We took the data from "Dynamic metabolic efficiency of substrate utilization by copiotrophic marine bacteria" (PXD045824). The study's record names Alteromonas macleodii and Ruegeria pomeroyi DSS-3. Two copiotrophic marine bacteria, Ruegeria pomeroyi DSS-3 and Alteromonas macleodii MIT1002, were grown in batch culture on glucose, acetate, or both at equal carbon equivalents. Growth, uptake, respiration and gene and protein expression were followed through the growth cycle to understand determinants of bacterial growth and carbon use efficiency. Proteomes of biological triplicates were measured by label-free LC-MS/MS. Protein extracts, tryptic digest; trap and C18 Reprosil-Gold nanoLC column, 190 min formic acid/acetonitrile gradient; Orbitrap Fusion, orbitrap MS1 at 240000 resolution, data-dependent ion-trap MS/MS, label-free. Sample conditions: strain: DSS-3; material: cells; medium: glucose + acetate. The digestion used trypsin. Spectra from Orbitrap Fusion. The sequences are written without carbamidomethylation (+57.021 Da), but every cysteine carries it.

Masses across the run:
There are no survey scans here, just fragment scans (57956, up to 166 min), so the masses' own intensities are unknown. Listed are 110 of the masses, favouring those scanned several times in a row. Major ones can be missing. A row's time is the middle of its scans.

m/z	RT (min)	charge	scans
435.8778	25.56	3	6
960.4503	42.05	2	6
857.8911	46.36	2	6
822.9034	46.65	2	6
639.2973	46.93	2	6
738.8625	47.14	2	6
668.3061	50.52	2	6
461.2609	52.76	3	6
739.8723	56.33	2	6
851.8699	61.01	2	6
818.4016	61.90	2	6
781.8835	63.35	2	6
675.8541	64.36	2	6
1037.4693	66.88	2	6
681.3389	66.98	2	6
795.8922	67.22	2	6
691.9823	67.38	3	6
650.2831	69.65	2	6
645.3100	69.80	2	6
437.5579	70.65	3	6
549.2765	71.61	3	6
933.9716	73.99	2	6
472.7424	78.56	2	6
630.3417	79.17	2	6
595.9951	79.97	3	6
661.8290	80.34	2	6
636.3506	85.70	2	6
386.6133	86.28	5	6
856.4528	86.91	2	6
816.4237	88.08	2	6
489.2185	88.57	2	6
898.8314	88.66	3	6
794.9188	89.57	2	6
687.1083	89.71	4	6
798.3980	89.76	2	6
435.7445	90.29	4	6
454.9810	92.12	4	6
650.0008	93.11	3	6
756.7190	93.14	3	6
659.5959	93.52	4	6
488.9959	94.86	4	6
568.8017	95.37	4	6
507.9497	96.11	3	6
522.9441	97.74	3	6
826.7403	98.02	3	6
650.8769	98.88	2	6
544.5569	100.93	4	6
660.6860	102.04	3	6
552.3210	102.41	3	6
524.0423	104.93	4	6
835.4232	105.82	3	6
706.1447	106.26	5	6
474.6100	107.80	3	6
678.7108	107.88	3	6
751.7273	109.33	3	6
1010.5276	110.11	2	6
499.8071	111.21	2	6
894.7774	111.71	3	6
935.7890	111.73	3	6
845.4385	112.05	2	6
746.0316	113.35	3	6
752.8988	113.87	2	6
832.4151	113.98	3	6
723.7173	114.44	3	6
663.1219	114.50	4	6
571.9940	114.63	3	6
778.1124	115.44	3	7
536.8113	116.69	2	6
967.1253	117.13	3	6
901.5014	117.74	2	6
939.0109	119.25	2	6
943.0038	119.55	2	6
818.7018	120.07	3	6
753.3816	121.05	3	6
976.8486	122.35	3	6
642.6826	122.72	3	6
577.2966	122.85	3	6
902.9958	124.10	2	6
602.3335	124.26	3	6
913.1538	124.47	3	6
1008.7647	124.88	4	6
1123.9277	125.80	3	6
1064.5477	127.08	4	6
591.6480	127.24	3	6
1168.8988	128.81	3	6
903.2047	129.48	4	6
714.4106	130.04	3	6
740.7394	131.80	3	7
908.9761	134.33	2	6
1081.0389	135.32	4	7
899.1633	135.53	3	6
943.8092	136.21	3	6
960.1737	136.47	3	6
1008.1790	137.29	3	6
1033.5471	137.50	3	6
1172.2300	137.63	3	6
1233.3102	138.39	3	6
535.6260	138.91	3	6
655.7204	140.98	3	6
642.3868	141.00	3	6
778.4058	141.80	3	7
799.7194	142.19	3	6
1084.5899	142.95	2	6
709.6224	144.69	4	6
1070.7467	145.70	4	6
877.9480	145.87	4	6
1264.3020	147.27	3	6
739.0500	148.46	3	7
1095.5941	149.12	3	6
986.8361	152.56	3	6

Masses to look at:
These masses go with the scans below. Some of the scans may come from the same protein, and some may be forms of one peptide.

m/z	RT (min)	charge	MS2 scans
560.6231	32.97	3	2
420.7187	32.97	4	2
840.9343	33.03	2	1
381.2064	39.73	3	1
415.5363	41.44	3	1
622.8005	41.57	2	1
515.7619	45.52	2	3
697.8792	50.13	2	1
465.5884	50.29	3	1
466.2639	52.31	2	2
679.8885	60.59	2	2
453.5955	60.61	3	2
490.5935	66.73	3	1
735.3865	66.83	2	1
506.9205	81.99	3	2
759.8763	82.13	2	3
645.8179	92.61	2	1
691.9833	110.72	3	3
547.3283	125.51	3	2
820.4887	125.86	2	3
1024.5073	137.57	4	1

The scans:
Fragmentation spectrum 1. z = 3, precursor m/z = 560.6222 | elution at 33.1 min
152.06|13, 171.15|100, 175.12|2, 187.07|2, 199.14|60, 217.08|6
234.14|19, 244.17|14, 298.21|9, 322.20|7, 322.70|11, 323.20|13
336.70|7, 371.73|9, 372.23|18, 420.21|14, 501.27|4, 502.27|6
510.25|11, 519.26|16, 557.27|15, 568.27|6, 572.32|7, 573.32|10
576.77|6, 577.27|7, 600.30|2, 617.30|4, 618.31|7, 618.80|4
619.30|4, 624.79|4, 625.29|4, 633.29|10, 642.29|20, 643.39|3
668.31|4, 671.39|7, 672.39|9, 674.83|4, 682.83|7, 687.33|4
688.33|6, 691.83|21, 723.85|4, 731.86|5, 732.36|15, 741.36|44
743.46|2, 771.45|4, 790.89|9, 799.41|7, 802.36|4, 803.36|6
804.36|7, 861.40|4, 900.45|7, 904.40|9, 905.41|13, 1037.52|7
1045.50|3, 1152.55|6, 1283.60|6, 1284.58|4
Assignments: y2 = 234.14; y4 = 420.21; y5 = 557.27; y7 = 799.41; y8 = 900.45; y9 = 1037.52; y9^2+ = 519.26; y10 = 1152.55; y10^2+ = 576.77; y11^2+ = 642.29; y12^2+ = 691.83; y13^2+ = 741.36; y14^2+ = 790.89; b2 = 199.14; b3 = 298.21; b13^2+ = 723.85; y9-18^2+ = 510.25; y10-17^2+ = 568.27; y11-18^2+ = 633.29; y12-18^2+ = 682.83; y13-18^2+ = 732.36; a2 = 171.15; GE internal = 187.07; ES internal = 217.08; y10^2+ iso1 = 577.27
Suggested sequence: VVVVMDHTNKHGESK
How sure: firm
Protein: 3-oxoadipate CoA-succinyl transferase, beta subunit (dxnH, Q5LNX0)

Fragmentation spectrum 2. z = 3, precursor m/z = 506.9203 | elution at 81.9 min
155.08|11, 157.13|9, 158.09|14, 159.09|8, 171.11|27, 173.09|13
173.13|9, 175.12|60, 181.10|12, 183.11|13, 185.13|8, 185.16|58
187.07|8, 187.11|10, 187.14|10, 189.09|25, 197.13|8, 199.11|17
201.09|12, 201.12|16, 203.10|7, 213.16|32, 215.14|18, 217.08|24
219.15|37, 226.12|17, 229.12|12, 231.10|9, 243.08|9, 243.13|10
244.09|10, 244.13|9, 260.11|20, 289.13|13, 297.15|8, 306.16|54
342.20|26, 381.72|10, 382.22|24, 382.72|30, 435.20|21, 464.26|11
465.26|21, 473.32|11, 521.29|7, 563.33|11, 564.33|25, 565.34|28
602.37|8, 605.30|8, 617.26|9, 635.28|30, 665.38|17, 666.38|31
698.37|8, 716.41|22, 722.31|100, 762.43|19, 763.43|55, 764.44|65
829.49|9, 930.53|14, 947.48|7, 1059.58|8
Assignments: y1 = 175.12; y2 = 306.16; y3 = 435.20; y5 = 635.28; y6 = 722.31; b2 = 213.16; b3 = 342.20; b7 = 698.37; y1-17 = 158.09; y2-17 = 289.13; a2 = 185.16; GVS-18 internal = 226.12; ADG internal = 244.09; GVS internal = 244.13
Suggested sequence: IVELADGVSEAEMR
How sure: firm
Protein: 3-oxoadipate CoA-succinyl transferase, beta subunit (dxnH, Q5LNX0)
Likely co-fragmented peptide: MQVTETLNEGLKR (3+, m/z 506.94): b2 = 260.11; y4 = 473.32; y5 = 602.37; y6 = 716.41; y7 = 829.49; y8 = 930.53; y9 = 1059.58

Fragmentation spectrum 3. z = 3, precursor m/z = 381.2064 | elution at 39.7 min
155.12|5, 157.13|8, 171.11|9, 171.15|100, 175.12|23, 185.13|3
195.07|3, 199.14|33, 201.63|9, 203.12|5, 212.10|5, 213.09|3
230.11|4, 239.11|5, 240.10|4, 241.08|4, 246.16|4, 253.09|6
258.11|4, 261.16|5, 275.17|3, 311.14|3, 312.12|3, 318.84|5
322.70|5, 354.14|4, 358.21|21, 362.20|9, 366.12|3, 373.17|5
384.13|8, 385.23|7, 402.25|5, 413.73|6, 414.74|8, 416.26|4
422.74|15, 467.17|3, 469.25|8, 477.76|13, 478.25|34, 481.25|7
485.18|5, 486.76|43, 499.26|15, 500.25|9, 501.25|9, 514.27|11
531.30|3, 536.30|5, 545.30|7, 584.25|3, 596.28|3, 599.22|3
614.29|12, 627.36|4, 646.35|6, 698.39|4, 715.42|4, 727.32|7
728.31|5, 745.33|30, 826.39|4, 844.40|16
Relative to scan 1, the neutral mass is about 538.25 Da lighter. Recurring here: scan 1's b2. Moved by the same mass, divided by the ion's charge: scan 1's y7 to 261.16 (y2 here), y8 to 362.20 (y3 here), y9 to 499.26 (y4 here), y11^2+ to 373.17 (y6^2+ here).
Assignments: y2 = 261.16; y3 = 362.20; y4 = 499.26; y5 = 614.29; y6 = 745.33; y6^2+ = 373.17; y7 = 844.40; b2 = 199.14; y4-18 = 481.25; y5-18 = 596.28; y6-18 = 727.32; y7-18 = 826.39; a2 = 171.15; DHT internal = 354.14; MDH internal = 384.13; MDHT internal = 485.18
Suggested sequence: VVVVMDHTNK
How sure: firm
Protein: 3-oxoadipate CoA-succinyl transferase, beta subunit (dxnH, Q5LNX0)

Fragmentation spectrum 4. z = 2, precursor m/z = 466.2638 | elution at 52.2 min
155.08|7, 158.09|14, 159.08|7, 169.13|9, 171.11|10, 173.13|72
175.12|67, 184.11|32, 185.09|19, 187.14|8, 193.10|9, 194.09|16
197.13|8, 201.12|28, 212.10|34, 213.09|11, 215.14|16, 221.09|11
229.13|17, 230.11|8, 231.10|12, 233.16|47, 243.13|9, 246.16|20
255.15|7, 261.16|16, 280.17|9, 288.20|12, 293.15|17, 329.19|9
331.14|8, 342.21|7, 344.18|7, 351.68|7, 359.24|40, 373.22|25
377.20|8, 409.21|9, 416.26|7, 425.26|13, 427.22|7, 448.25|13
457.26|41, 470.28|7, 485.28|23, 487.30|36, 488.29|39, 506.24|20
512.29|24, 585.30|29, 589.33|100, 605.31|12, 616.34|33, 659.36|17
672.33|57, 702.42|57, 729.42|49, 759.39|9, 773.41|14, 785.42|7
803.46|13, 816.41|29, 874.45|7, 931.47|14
Assignments: y1 = 175.12; y2 = 246.16; y3 = 359.24; y5 = 589.33; y6 = 702.42; y7 = 803.46; b2 = 230.11; y1-17 = 158.09; y2-17 = 229.13; y3-17 = 342.21; b2-18 = 212.10; b2-17 = 213.09; b4-17 = 427.22; p-18^2+ = 457.26; ITE internal = 344.18
Suggested sequence: QTITELAR
How sure: firm
Protein: 3-oxoadipate CoA-succinyl transferase, beta subunit (dxnH, Q5LNX0)
Likely co-fragmented peptide: TVIEAAVAR (2+, m/z 465.27): b2 = 201.12; y4 = 416.26; y5 = 487.30; y6 = 616.34; y7 = 729.42

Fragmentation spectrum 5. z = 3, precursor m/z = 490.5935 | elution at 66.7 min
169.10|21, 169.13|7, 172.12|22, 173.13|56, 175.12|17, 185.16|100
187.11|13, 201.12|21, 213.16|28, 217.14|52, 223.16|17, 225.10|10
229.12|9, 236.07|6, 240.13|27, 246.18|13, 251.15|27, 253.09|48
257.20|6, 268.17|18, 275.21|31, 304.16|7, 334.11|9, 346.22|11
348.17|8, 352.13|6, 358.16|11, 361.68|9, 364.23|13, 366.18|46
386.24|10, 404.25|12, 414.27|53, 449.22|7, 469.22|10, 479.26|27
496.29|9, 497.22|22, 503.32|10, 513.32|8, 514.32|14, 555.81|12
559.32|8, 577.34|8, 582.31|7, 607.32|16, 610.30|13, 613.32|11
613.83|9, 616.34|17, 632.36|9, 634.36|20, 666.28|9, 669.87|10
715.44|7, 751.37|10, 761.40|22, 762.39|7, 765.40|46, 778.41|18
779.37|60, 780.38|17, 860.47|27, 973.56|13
Assignments: y2 = 275.21; y3 = 404.25; y4 = 503.32; y5 = 632.36; y6 = 761.40; y7 = 860.47; y8 = 973.56; y9^2+ = 555.81; y11^2+ = 669.87; b4 = 497.22; b5 = 610.30; y2-18 = 257.20; y3-18 = 386.24; a2 = 217.14; a4 = 469.22; a5 = 582.31; VEE internal = 358.16; IDH internal = 366.18; IDHI internal = 479.26
Suggested sequence: MIDHIVEEVEKK
How sure: firm
Protein: 4-hydroxy-3-methylbut-2-en-1-yl diphosphate synthase (flavodoxin) (ispG, Q5LQ99)

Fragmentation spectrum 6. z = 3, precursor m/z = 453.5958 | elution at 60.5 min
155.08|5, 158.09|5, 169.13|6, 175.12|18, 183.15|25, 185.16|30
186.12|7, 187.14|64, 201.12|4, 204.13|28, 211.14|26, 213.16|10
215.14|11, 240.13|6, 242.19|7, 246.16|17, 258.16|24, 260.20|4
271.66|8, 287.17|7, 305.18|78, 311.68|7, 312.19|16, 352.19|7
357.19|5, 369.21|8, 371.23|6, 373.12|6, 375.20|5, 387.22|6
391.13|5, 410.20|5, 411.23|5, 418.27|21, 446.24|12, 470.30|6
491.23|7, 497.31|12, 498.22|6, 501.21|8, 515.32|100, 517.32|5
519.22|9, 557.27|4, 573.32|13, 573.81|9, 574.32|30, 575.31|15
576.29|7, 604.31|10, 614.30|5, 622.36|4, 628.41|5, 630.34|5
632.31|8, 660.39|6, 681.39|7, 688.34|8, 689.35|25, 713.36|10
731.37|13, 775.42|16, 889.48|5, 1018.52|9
Assignments: y2 = 204.13; y3 = 305.18; y4 = 418.27; y5 = 515.32; y5^2+ = 258.16; y6 = 628.41; y8 = 889.48; y9 = 1018.52; y10^2+ = 573.81; b2 = 213.16; b4 = 470.30; b6 = 731.37; y2-18 = 186.12; y3-18 = 287.17; y4-17^2+ = 201.12; y5-18 = 497.31; b6-18 = 713.36; b6-18^2+ = 357.19; a2 = 185.16; LP-28 internal = 183.15; TL-28 internal = 187.14; LP internal = 211.14; TL internal = 215.14; LK internal = 242.19; TLP internal = 312.19; PLTG internal = 369.21; LKE internal = 371.23; ECT-18 internal = 373.12; ECT internal = 391.13; KECT internal = 519.22
Suggested sequence: VLKECTLPLTGK
How sure: firm
Protein: 3-oxoadipate CoA-succinyl transferase, beta subunit (dxnH, Q5LNX0)

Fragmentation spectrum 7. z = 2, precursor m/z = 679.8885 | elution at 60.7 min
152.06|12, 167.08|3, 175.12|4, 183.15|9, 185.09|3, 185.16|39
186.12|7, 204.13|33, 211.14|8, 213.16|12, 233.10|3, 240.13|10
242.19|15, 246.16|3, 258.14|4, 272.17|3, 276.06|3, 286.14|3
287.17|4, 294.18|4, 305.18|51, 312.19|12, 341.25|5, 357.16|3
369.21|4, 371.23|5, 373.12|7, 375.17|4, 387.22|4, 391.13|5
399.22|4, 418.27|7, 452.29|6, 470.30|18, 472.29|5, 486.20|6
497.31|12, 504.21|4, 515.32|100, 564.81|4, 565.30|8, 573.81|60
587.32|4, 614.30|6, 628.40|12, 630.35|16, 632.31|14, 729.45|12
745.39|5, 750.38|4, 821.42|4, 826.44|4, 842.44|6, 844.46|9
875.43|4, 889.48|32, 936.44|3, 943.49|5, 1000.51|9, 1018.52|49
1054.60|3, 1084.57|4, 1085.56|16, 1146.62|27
Same neutral mass as scan 6, at another charge and at about the same time. Shared peaks include that scan's y2, y3, y4, y5, y6, y8, y9 and y10^2+.
Assignments: y2 = 204.13; y3 = 305.18; y4 = 418.27; y5 = 515.32; y6 = 628.40; y7 = 729.45; y8 = 889.48; y9 = 1018.52; y10 = 1146.62; y10^2+ = 573.81; y11^2+ = 630.35; b2 = 213.16; b3 = 341.25; b4 = 470.30; b7 = 844.46; b9 = 1054.60; y2-18 = 186.12; y3-18 = 287.17; y5-18 = 497.31; y9-18 = 1000.51; y10-18^2+ = 564.81; y10-17^2+ = 565.30; b4-18 = 452.29; b7-18 = 826.44; a2 = 185.16; LP-28 internal = 183.15; LP internal = 211.14; KE-18 internal = 240.13; LK internal = 242.19; KE internal = 258.14; TLP-18 internal = 294.18; TLP internal = 312.19; CTL-18 internal = 357.16; PLTG internal = 369.21; LKE internal = 371.23; ECT-18 internal = 373.12; CTL internal = 375.17; ECT internal = 391.13; ECTL internal = 504.21
Suggested sequence: VLKECTLPLTGK
How sure: firm
Protein: 3-oxoadipate CoA-succinyl transferase, beta subunit (dxnH, Q5LNX0)

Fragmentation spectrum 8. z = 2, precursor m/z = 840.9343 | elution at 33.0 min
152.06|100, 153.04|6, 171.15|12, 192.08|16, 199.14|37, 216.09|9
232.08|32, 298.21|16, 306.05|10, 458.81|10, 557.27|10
Assignments: y5 = 557.27; b2 = 199.14; b3 = 298.21; a2 = 171.15
Suggested sequence: VVVVMDHTNKHGESK selected as M+1
How sure: tentative
Protein: 3-oxoadipate CoA-succinyl transferase, beta subunit (dxnH, Q5LNX0), if the peptide is right

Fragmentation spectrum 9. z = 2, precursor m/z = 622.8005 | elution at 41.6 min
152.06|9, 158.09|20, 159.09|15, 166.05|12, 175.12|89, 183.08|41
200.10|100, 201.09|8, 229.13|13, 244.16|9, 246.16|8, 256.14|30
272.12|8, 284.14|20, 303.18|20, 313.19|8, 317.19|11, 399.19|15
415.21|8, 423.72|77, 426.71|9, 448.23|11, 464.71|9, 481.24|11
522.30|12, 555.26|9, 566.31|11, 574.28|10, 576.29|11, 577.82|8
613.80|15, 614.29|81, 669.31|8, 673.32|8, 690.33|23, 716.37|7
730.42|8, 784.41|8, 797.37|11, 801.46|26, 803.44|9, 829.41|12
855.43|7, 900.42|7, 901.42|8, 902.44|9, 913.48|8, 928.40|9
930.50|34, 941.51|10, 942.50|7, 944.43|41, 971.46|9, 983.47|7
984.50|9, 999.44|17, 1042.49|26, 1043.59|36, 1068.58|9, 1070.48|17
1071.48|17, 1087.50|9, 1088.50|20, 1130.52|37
Assignments: y1 = 175.12; y2 = 246.16; y3 = 317.19; y4 = 448.23; y5 = 576.29; y6 = 690.33; y7^2+ = 423.72; y8^2+ = 481.24; y9^2+ = 574.28; b2 = 284.14; b4 = 555.26; b5 = 669.31; b6 = 797.37; b6^2+ = 399.19; b7 = 928.40; b7^2+ = 464.71; b8 = 999.44; b9 = 1070.48; y1-17 = 158.09; y2-17 = 229.13; y6-17 = 673.32; y7-17 = 829.41; y7-17^2+ = 415.21; y8-17 = 944.43; y9-17 = 1130.52; a2 = 256.14; a7 = 900.42; a8 = 971.46; a9 = 1042.49; p-18^2+ = 613.80; p-17^2+ = 614.29; immonium W = 159.09; b9 iso1 = 1071.48
Suggested sequence: PWDRNQMAAR
How sure: firm
Protein: 3-oxoadipate CoA-succinyl transferase, beta subunit (dxnH, Q5LNX0)
Likely co-fragmented peptide: AQIEAARDQLK (2+, m/z 621.84): b2 = 200.10; b3 = 313.19; y6 = 730.42; y7 = 801.46; b8 = 855.43; y8 = 930.50

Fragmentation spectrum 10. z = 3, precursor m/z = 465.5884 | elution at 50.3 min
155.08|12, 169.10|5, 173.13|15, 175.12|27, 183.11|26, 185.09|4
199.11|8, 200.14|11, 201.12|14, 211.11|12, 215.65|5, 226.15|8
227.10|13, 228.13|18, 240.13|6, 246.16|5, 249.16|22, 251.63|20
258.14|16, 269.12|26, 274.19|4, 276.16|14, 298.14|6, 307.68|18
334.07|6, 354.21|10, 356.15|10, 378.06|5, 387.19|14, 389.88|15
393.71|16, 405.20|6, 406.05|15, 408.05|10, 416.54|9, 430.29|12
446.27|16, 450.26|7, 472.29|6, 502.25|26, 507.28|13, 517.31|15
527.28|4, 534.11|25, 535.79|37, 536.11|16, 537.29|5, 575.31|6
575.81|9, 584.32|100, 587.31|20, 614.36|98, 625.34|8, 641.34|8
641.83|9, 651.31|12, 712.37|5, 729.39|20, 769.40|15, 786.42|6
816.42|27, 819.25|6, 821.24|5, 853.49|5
Assignments: y1 = 175.12; y2 = 274.19; y3 = 430.29; y3^2+ = 215.65; y7 = 786.42; y7^2+ = 393.71; y8^2+ = 450.26; y9^2+ = 507.28; y10^2+ = 535.79; y11^2+ = 584.32; y11^3+ = 389.88; y12^2+ = 641.34; b2 = 228.13; y5-17 = 625.34; y6-17 = 712.37; y7-17 = 769.40; y10-17^2+ = 527.28; y11-18^2+ = 575.31; y11-17^2+ = 575.81; b2-17 = 211.11; a2 = 200.14; IGS-18 internal = 240.13; IGS internal = 258.14; NPG internal = 269.12
Suggested sequence: INPGNIGSPDRVR
How sure: firm
Protein: 4-hydroxy-3-methylbut-2-en-1-yl diphosphate synthase (flavodoxin) (ispG, Q5LQ99)
Likely co-fragmented peptide: ISDPASIAR (2+, m/z 465.26): b2 = 201.12; y2 = 246.16; y4 = 446.27; y5 = 517.31; y6 = 614.36; y7 = 729.39; y8 = 816.42

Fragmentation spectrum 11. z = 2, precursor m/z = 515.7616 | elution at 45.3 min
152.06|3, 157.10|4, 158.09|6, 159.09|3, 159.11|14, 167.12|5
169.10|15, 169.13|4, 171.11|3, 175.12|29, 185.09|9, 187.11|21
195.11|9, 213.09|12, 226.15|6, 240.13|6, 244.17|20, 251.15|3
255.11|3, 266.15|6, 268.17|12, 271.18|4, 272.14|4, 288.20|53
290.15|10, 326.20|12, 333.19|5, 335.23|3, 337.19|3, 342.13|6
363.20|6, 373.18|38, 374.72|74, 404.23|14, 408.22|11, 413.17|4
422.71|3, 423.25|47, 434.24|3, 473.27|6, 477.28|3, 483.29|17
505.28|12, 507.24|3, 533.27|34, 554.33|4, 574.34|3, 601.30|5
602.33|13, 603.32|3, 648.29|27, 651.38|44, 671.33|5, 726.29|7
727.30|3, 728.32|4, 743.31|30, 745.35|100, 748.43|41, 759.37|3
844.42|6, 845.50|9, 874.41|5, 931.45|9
Assignments: y1 = 175.12; y3 = 333.19; y4 = 404.23; y5 = 533.27; y6 = 648.29; y7 = 745.35; y7^2+ = 373.18; y8 = 844.42; y8^2+ = 422.71; y9 = 931.45; b2 = 187.11; y1-17 = 158.09; y7-17 = 728.32; b2-18 = 169.10; b3-18 = 268.17; a2 = 159.11; p-17^2+ = 507.24; PDE internal = 342.13; PDEA internal = 413.17
Suggested sequence: VSVPDEASAR
How sure: firm
Protein: 4-hydroxy-3-methylbut-2-en-1-yl diphosphate synthase (flavodoxin) (ispG, Q5LQ99)

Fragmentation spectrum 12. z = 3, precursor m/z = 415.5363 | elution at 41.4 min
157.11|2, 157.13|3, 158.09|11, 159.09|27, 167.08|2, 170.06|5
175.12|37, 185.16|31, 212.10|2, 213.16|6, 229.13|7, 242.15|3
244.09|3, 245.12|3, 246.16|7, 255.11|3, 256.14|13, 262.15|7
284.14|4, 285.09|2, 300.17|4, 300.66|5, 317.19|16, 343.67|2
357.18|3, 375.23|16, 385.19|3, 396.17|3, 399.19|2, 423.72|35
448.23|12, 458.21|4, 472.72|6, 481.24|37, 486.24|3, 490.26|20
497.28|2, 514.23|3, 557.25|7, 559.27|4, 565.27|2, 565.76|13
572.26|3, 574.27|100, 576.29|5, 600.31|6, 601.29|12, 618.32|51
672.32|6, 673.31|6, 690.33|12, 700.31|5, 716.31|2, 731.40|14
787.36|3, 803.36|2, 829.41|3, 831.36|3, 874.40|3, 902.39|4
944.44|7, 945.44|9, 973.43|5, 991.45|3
The same neutral mass as scan 9, at another charge and at about the same time. Recurring here: that scan's y2, y3, y4, y5, y6, y7^2+, y8^2+ and y9^2+.
Assignments: y1 = 175.12; y2 = 246.16; y3 = 317.19; y4 = 448.23; y5 = 576.29; y6 = 690.33; y7^2+ = 423.72; y8^2+ = 481.24; y9^2+ = 574.27; b2 = 284.14; y1-18 = 157.11; y1-17 = 158.09; y2-17 = 229.13; y3-17 = 300.17; y5-17 = 559.27; y6-17 = 673.31; y7-17 = 829.41; y8-17 = 944.44; y8-17^2+ = 472.72; y9-18^2+ = 565.27; y9-17^2+ = 565.76; a2 = 256.14; WDR internal = 458.21; DRNQ internal = 514.23; WDRN internal = 572.26; immonium W = 159.09
Suggested sequence: PWDRNQMAAR
How sure: firm
Protein: 3-oxoadipate CoA-succinyl transferase, beta subunit (dxnH, Q5LNX0)
Likely co-fragmented peptide: VLQDISR (2+, m/z 415.74): b2 = 213.16; y2 = 262.15; y3 = 375.23; y4 = 490.26; y5 = 618.32; y6 = 731.40

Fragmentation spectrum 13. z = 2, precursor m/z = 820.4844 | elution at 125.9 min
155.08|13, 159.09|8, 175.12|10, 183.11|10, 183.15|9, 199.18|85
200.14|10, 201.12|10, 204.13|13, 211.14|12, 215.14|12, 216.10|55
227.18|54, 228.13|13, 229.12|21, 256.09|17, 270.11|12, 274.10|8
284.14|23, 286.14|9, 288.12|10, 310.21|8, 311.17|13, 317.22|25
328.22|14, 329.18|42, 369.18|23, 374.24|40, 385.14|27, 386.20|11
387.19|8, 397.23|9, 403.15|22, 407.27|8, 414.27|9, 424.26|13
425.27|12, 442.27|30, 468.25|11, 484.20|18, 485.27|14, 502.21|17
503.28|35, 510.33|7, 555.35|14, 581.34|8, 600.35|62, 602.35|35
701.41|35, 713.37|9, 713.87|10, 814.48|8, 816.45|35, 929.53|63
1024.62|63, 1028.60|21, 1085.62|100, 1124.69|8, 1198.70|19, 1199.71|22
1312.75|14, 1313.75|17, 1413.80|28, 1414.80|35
Assignments: y3 = 317.22; y4 = 374.24; y5 = 503.28; y6 = 602.35; y8 = 816.45; y9 = 929.53; y10 = 1028.60; y11 = 1085.62; y12 = 1198.70; y13 = 1312.75; y14 = 1413.80; b2 = 227.18; b3 = 328.22; b4 = 442.27; b5 = 555.35; y5-18 = 485.27; b3-18 = 310.21; b4-18 = 424.26; a2 = 199.18; a4 = 414.27; NL-28 internal = 200.14; IT internal = 215.14; TN internal = 216.10; NL internal = 228.13; ITN-18 internal = 311.17; ITN internal = 329.18; TNLG internal = 386.20; y12 iso1 = 1199.71; y13 iso1 = 1313.75; y14 iso1 = 1414.80
Suggested sequence: IITNLGVLDVVEGGLK
How sure: firm
Protein: 3-oxoadipate CoA-succinyl transferase, beta subunit (dxnH, Q5LNX0)
Likely co-fragmented peptide: IDGTEVPLLTPWIGK (2+, m/z 819.96): y2 = 204.13; b2 = 229.12; b3 = 286.14; b4 = 387.19; y5 = 600.35; y7 = 814.48; y9 = 1024.62

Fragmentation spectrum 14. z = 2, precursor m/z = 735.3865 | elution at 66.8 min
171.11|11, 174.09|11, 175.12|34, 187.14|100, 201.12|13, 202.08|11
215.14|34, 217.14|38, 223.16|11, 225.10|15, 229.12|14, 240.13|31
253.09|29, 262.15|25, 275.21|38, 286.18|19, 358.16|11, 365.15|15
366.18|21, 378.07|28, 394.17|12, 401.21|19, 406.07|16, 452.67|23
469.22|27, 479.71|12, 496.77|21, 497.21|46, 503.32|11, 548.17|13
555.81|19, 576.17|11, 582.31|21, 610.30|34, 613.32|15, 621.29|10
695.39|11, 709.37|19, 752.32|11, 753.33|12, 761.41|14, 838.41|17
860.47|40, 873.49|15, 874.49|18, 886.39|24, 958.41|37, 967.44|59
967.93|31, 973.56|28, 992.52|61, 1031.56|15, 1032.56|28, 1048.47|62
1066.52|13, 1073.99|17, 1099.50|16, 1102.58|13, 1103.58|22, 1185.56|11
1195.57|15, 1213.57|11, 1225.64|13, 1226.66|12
Same neutral mass as scan 5, at another charge and at about the same time. The peaks in common include that scan's b4, b5, y2, y4, y6, y7, y8 and y9^2+.
Assignments: y2 = 275.21; y4 = 503.32; y6 = 761.41; y7 = 860.47; y8 = 973.56; y9^2+ = 555.81; y10 = 1225.64; y10^2+ = 613.32; b4 = 497.21; b5 = 610.30; b6 = 709.37; b7 = 838.41; b8 = 967.44; b9 = 1066.52; b10 = 1195.57; a2 = 217.14; a4 = 469.22; a5 = 582.31; VEE internal = 358.16; IDH internal = 366.18
Suggested sequence: MIDHIVEEVEKK
How sure: firm
Protein: 4-hydroxy-3-methylbut-2-en-1-yl diphosphate synthase (flavodoxin) (ispG, Q5LQ99)

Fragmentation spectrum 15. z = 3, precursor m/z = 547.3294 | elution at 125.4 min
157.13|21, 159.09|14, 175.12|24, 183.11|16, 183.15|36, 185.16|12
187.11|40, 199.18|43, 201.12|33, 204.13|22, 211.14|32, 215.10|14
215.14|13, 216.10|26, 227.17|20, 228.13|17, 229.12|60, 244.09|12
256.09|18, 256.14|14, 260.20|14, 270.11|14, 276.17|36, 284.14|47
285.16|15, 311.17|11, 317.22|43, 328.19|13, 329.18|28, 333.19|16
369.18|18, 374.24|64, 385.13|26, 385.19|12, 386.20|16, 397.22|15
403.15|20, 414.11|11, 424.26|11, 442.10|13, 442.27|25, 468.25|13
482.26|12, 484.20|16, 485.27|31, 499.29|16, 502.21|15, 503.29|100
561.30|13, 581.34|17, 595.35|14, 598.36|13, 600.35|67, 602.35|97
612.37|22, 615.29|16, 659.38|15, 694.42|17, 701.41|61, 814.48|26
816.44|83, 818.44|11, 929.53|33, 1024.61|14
The same neutral mass as scan 13, in a different charge state and at about the same time. Shared peaks include that scan's b2, b4, y3, y4, y5, y6, y8 and y9.
Assignments: y2 = 260.20; y3 = 317.22; y4 = 374.24; y5 = 503.29; y6 = 602.35; y7 = 701.41; y8 = 816.44; y9 = 929.53; b2 = 227.17; b4 = 442.27; b6 = 612.37; y5-18 = 485.27; b4-18 = 424.26; b6-17 = 595.35; a2 = 199.18; DV-28 internal = 187.11; DV internal = 215.10; IT internal = 215.14; TN internal = 216.10; NL internal = 228.13; EGG internal = 244.09; NLG internal = 285.16; ITN-18 internal = 311.17; VLD internal = 328.19; ITN internal = 329.18; TNLG internal = 386.20
Suggested sequence: IITNLGVLDVVEGGLK
How sure: good
Protein: 3-oxoadipate CoA-succinyl transferase, beta subunit (dxnH, Q5LNX0)
Likely co-fragmented peptide: IDGTEVPLLTPWIGK (3+, m/z 546.98): y2 = 204.13; b2 = 229.12; y5 = 600.35; b6 = 615.29; y7 = 814.48; y9 = 1024.61

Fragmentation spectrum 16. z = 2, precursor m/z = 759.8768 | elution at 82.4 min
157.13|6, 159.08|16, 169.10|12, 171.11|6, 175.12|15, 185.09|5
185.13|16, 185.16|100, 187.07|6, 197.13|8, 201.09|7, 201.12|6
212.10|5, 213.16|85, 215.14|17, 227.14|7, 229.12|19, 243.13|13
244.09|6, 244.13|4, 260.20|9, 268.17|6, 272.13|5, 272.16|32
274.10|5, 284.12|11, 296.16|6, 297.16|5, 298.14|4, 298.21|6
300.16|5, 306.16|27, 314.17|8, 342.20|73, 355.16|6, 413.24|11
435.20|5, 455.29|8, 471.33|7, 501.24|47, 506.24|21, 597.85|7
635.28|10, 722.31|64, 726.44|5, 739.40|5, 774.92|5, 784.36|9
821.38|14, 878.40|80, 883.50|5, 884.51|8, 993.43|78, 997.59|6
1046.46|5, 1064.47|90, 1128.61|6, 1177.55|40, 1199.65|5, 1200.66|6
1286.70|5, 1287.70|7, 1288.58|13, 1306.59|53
The same neutral mass as scan 2, in a different charge state. Shared peaks include that scan's b2, b3, y1, y2, y3, y5 and y6.
Assignments: y1 = 175.12; y2 = 306.16; y3 = 435.20; y4 = 506.24; y5 = 635.28; y6 = 722.31; y7 = 821.38; y8 = 878.40; y9 = 993.43; y10 = 1064.47; y11 = 1177.55; y12 = 1306.59; b2 = 213.16; b3 = 342.20; b4 = 455.29; y10-18 = 1046.46; y12-18 = 1288.58; a2 = 185.16; LA-28 internal = 157.13; AD-28 internal = 159.08; LA internal = 185.13; AD internal = 187.07; EA internal = 201.09; VE-28 internal = 201.12; EL-28 internal = 215.14; VE internal = 229.12; EL internal = 243.13; ADG internal = 244.09; GVS internal = 244.13; DGV internal = 272.13; ELA-18 internal = 296.16; LAD internal = 300.16; ELA internal = 314.17; VELA internal = 413.24
Suggested sequence: IVELADGVSEAEMR
How sure: firm
Protein: 3-oxoadipate CoA-succinyl transferase, beta subunit (dxnH, Q5LNX0)

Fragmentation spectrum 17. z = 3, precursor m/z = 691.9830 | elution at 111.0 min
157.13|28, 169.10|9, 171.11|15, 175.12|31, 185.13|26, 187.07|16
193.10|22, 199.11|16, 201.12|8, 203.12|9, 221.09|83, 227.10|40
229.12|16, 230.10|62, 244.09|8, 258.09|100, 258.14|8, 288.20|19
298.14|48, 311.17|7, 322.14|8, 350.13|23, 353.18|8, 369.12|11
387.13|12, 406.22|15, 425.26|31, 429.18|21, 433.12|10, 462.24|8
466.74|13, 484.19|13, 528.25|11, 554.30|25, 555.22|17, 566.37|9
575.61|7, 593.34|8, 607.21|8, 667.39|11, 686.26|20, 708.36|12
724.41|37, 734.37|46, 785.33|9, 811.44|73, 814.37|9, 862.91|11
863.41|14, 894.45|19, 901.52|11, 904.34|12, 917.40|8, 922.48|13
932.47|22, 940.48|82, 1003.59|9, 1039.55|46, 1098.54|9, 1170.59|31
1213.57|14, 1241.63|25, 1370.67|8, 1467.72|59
Assignments: y1 = 175.12; y2 = 288.20; y3 = 425.26; y4 = 554.30; y5 = 667.39; y6 = 724.41; y7 = 811.44; y7^2+ = 406.22; y8 = 940.48; y9 = 1039.55; y10 = 1170.59; y11 = 1241.63; y12 = 1370.67; y13 = 1467.72; y13^2+ = 734.37; y15^2+ = 862.91; y15^3+ = 575.61; b2 = 221.09; b3 = 350.13; b5 = 607.21; b8 = 904.34; y8-18 = 922.48; b4-18 = 429.18; b6-18 = 686.26; a2 = 193.10; a3 = 322.14; GL internal = 171.11; GE internal = 187.07; EP-28 internal = 199.11; VE-28 internal = 201.12; EP internal = 227.10; VE internal = 229.12; PC-28 internal = 230.10; PC internal = 258.09; SGL internal = 258.14; PEA internal = 298.14; EPC-18 internal = 369.12; EPC internal = 387.13; EPCP internal = 484.19; PEAMV internal = 528.25; PCPEA internal = 555.22; y15^2+ iso1 = 863.41
Suggested sequence: YGEPCPEAMVESGLEHIR
How sure: firm
Protein: 4-hydroxy-3-methylbut-2-en-1-yl diphosphate synthase (flavodoxin) (ispG, Q5LQ99)

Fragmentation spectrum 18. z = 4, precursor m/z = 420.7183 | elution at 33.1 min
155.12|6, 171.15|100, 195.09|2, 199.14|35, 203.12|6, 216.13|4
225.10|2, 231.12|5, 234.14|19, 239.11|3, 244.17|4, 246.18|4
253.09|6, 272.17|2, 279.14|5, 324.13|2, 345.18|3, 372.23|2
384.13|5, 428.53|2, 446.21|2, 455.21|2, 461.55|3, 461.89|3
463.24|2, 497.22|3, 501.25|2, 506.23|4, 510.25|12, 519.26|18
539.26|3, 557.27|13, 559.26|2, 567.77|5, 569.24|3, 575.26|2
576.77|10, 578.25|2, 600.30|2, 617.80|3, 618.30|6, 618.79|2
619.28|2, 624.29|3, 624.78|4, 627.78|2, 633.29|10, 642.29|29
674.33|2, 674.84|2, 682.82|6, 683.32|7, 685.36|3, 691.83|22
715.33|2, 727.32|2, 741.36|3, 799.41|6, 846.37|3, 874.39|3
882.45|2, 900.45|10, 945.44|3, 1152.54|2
The same neutral mass as scan 1, in a different charge state and at about the same time. Recurring here: that scan's y7, y8, y9^2+, y10, y10^2+, y11^2+, y12^2+ and y13^2+.
Assignments: y2 = 234.14; y5 = 557.27; y5^2+ = 279.14; y6 = 685.36; y7 = 799.41; y8 = 900.45; y9^2+ = 519.26; y10 = 1152.54; y10^2+ = 576.77; y11^2+ = 642.29; y11^3+ = 428.53; y12^2+ = 691.83; y12^3+ = 461.55; y13^2+ = 741.36; b2 = 199.14; y2-18 = 216.13; y3-18 = 345.18; y5-18 = 539.26; y8-18 = 882.45; y9-18^2+ = 510.25; y10-18^2+ = 567.77; y11-18^2+ = 633.29; y12-18^2+ = 682.82; y12-17^2+ = 683.32; a2 = 171.15; HG internal = 195.09; DH-28 internal = 225.10; HT internal = 239.11; DH internal = 253.09; HGE internal = 324.13; MDH internal = 384.13; y12^3+ iso1 = 461.89
Suggested sequence: VVVVMDHTNKHGESK
How sure: firm
Protein: 3-oxoadipate CoA-succinyl transferase, beta subunit (dxnH, Q5LNX0)

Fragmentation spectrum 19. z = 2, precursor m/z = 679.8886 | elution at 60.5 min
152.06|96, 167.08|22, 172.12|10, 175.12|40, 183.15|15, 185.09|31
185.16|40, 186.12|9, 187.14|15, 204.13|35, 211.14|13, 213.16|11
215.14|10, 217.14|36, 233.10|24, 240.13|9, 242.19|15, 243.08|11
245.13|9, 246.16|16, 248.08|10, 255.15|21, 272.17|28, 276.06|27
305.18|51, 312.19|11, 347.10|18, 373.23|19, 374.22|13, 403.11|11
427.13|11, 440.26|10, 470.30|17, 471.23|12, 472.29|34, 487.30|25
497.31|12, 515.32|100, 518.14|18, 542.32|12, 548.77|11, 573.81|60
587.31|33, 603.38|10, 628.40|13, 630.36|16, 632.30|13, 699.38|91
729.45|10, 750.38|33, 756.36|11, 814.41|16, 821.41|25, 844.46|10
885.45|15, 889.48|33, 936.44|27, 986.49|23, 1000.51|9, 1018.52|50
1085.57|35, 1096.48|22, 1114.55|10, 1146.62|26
The same precursor as scan 7 and at about the same time. The peaks in common include that scan's y5, y6, y7, y8, y9, y10, y10^2+ and y11^2+.
Assignments: y2 = 204.13; y3 = 305.18; y5 = 515.32; y6 = 628.40; y7 = 729.45; y8 = 889.48; y9 = 1018.52; y10 = 1146.62; y10^2+ = 573.81; y11^2+ = 630.36; b2 = 213.16; b4 = 470.30; b7 = 844.46; y2-18 = 186.12; y5-18 = 497.31; y9-18 = 1000.51; a2 = 185.16; TLP internal = 312.19
Suggested sequence: VLKECTLPLTGK
How sure: firm
Protein: 3-oxoadipate CoA-succinyl transferase, beta subunit (dxnH, Q5LNX0)

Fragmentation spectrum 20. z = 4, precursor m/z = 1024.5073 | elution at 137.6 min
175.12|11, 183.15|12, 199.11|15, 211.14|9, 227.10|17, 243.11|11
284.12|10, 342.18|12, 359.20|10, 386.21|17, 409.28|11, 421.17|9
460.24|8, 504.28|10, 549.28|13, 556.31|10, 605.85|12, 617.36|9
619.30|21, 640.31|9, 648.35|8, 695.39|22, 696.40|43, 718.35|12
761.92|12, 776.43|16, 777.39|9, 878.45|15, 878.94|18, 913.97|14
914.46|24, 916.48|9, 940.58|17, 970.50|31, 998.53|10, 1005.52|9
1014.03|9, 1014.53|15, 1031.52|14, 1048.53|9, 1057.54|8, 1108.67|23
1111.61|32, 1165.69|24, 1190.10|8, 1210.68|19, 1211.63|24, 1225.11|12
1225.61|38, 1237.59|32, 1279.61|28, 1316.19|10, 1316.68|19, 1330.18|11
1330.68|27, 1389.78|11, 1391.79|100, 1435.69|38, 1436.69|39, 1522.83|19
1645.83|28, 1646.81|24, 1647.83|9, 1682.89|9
Assignments: no ion series assigned
Suggested sequence: no confident match
Part of the spectrum fits: SIRDYAPLDVARPWDAISSYTAPLPTPESFEVYPNR (4+, m/z 1024.26): y1 = 175.12; y3 = 386.21; y4 = 549.28; y5 = 648.35; y6 = 777.39; b8 = 916.48; b9 = 1031.52; y10 = 1237.59; y12 = 1435.69; y14 = 1645.83

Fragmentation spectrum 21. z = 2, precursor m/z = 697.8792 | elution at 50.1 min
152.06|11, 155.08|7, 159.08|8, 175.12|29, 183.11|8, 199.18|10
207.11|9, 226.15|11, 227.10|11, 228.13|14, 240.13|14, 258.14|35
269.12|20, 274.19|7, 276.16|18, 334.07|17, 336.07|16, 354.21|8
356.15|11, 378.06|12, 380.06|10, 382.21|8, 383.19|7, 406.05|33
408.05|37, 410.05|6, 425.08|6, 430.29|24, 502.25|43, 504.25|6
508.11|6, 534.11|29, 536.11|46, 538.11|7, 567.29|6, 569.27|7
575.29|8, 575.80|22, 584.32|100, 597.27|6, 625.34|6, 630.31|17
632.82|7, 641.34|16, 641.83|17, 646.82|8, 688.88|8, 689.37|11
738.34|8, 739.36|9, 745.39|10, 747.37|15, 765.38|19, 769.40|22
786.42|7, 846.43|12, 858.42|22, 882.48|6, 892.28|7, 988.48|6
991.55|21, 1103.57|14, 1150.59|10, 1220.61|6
The same neutral mass as scan 10, at another charge and at about the same time. Shared peaks include scan 10's b2, y1, y2, y3, y7, y11^2+ and y12^2+.
Assignments: y1 = 175.12; y2 = 274.19; y3 = 430.29; y7 = 786.42; y11^2+ = 584.32; y12^2+ = 641.34; b2 = 228.13; b4 = 382.21; y5-17 = 625.34; y7-17 = 769.40; y8-17 = 882.48; y11-17 = 1150.59; y11-17^2+ = 575.80; y12-17^2+ = 632.82; a4 = 354.21; p-18^2+ = 688.88; p-17^2+ = 689.37; IGS-18 internal = 240.13; IGS internal = 258.14; NPG internal = 269.12; y12^2+ iso1 = 641.83
Suggested sequence: INPGNIGSPDRVR
How sure: firm
Protein: 4-hydroxy-3-methylbut-2-en-1-yl diphosphate synthase (flavodoxin) (ispG, Q5LQ99)

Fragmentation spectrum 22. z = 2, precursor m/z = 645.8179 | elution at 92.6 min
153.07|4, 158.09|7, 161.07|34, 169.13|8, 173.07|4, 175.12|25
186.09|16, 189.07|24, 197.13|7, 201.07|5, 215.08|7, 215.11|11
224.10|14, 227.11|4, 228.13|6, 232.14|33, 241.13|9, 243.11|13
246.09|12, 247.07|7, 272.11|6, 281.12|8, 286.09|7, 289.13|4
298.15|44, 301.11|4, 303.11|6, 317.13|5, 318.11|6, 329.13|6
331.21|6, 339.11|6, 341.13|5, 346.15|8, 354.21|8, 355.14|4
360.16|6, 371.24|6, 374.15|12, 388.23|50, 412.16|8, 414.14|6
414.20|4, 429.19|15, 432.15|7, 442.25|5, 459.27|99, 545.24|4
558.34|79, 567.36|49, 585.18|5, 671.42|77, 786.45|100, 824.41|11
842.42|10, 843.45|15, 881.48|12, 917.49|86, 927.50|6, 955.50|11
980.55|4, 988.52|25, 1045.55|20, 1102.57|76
Assignments: y1 = 175.12; y2 = 232.14; y3 = 331.21; y4 = 388.23; y5 = 459.27; y6 = 558.34; y7 = 671.42; y8 = 786.45; y9 = 917.49; y10 = 988.52; y11 = 1045.55; y12 = 1102.57; b2 = 189.07; b3 = 246.09; b4 = 303.11; b5 = 374.15; y1-17 = 158.09; y2-17 = 215.11; a2 = 161.07; a5 = 346.15; GGA internal = 186.09; VAG internal = 228.13; MD internal = 247.07; MGGA internal = 317.13; AMD internal = 318.11; MDL internal = 360.16
Suggested sequence: GMGGAMDLVAGVGR
How sure: firm
Protein: 3-oxoadipate CoA-succinyl transferase, beta subunit (dxnH, Q5LNX0)
Likely co-fragmented peptide: EGGRLPMTIVGAADPVPVR (3+, m/z 645.69): y3 = 371.24; y5 = 567.36; b8 = 842.42; y9 = 881.48; b9 = 955.50; y10 = 980.55

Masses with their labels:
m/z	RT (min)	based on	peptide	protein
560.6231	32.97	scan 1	VVVVMDHTNKHGESK	dxnH
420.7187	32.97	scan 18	VVVVMDHTNKHGESK	dxnH
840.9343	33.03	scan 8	VVVVMDHTNKHGESK selected as M+1 (uncertain)	dxnH, if the peptide is right
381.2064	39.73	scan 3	VVVVMDHTNK	dxnH
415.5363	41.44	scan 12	PWDRNQMAAR	dxnH
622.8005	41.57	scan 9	PWDRNQMAAR	dxnH
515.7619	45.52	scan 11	VSVPDEASAR	ispG
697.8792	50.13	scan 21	INPGNIGSPDRVR	ispG
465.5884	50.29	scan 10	INPGNIGSPDRVR	ispG
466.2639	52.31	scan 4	QTITELAR	dxnH
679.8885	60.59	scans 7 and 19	VLKECTLPLTGK	dxnH
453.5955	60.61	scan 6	VLKECTLPLTGK	dxnH
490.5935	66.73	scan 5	MIDHIVEEVEKK	ispG
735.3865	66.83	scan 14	MIDHIVEEVEKK	ispG
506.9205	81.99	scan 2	IVELADGVSEAEMR	dxnH
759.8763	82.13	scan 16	IVELADGVSEAEMR	dxnH
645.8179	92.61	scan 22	GMGGAMDLVAGVGR	dxnH
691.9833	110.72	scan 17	YGEPCPEAMVESGLEHIR	ispG
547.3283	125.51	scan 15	IITNLGVLDVVEGGLK	dxnH
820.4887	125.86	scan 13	IITNLGVLDVVEGGLK	dxnH
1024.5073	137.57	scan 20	unknown	-

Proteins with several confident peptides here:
- Scans 1, 2, 3, 4, 6, 7, 9, 12, 13, 15, 16, 18, 19 and 22: 8 peptides of 3-oxoadipate CoA-succinyl transferase, beta subunit (dxnH, Q5LNX0). These scans cover residues 2-11, 71-78, 124-164 and 170-199 of its 208 residues. Scan 8 may belong here too.
- Scans 5, 10, 11, 14, 17 and 21: 4 peptides of 4-hydroxy-3-methylbut-2-en-1-yl diphosphate synthase (flavodoxin) (ispG, Q5LQ99). These scans cover residues 66-75, 112-124, 154-171 and 350-361 of its 375 residues.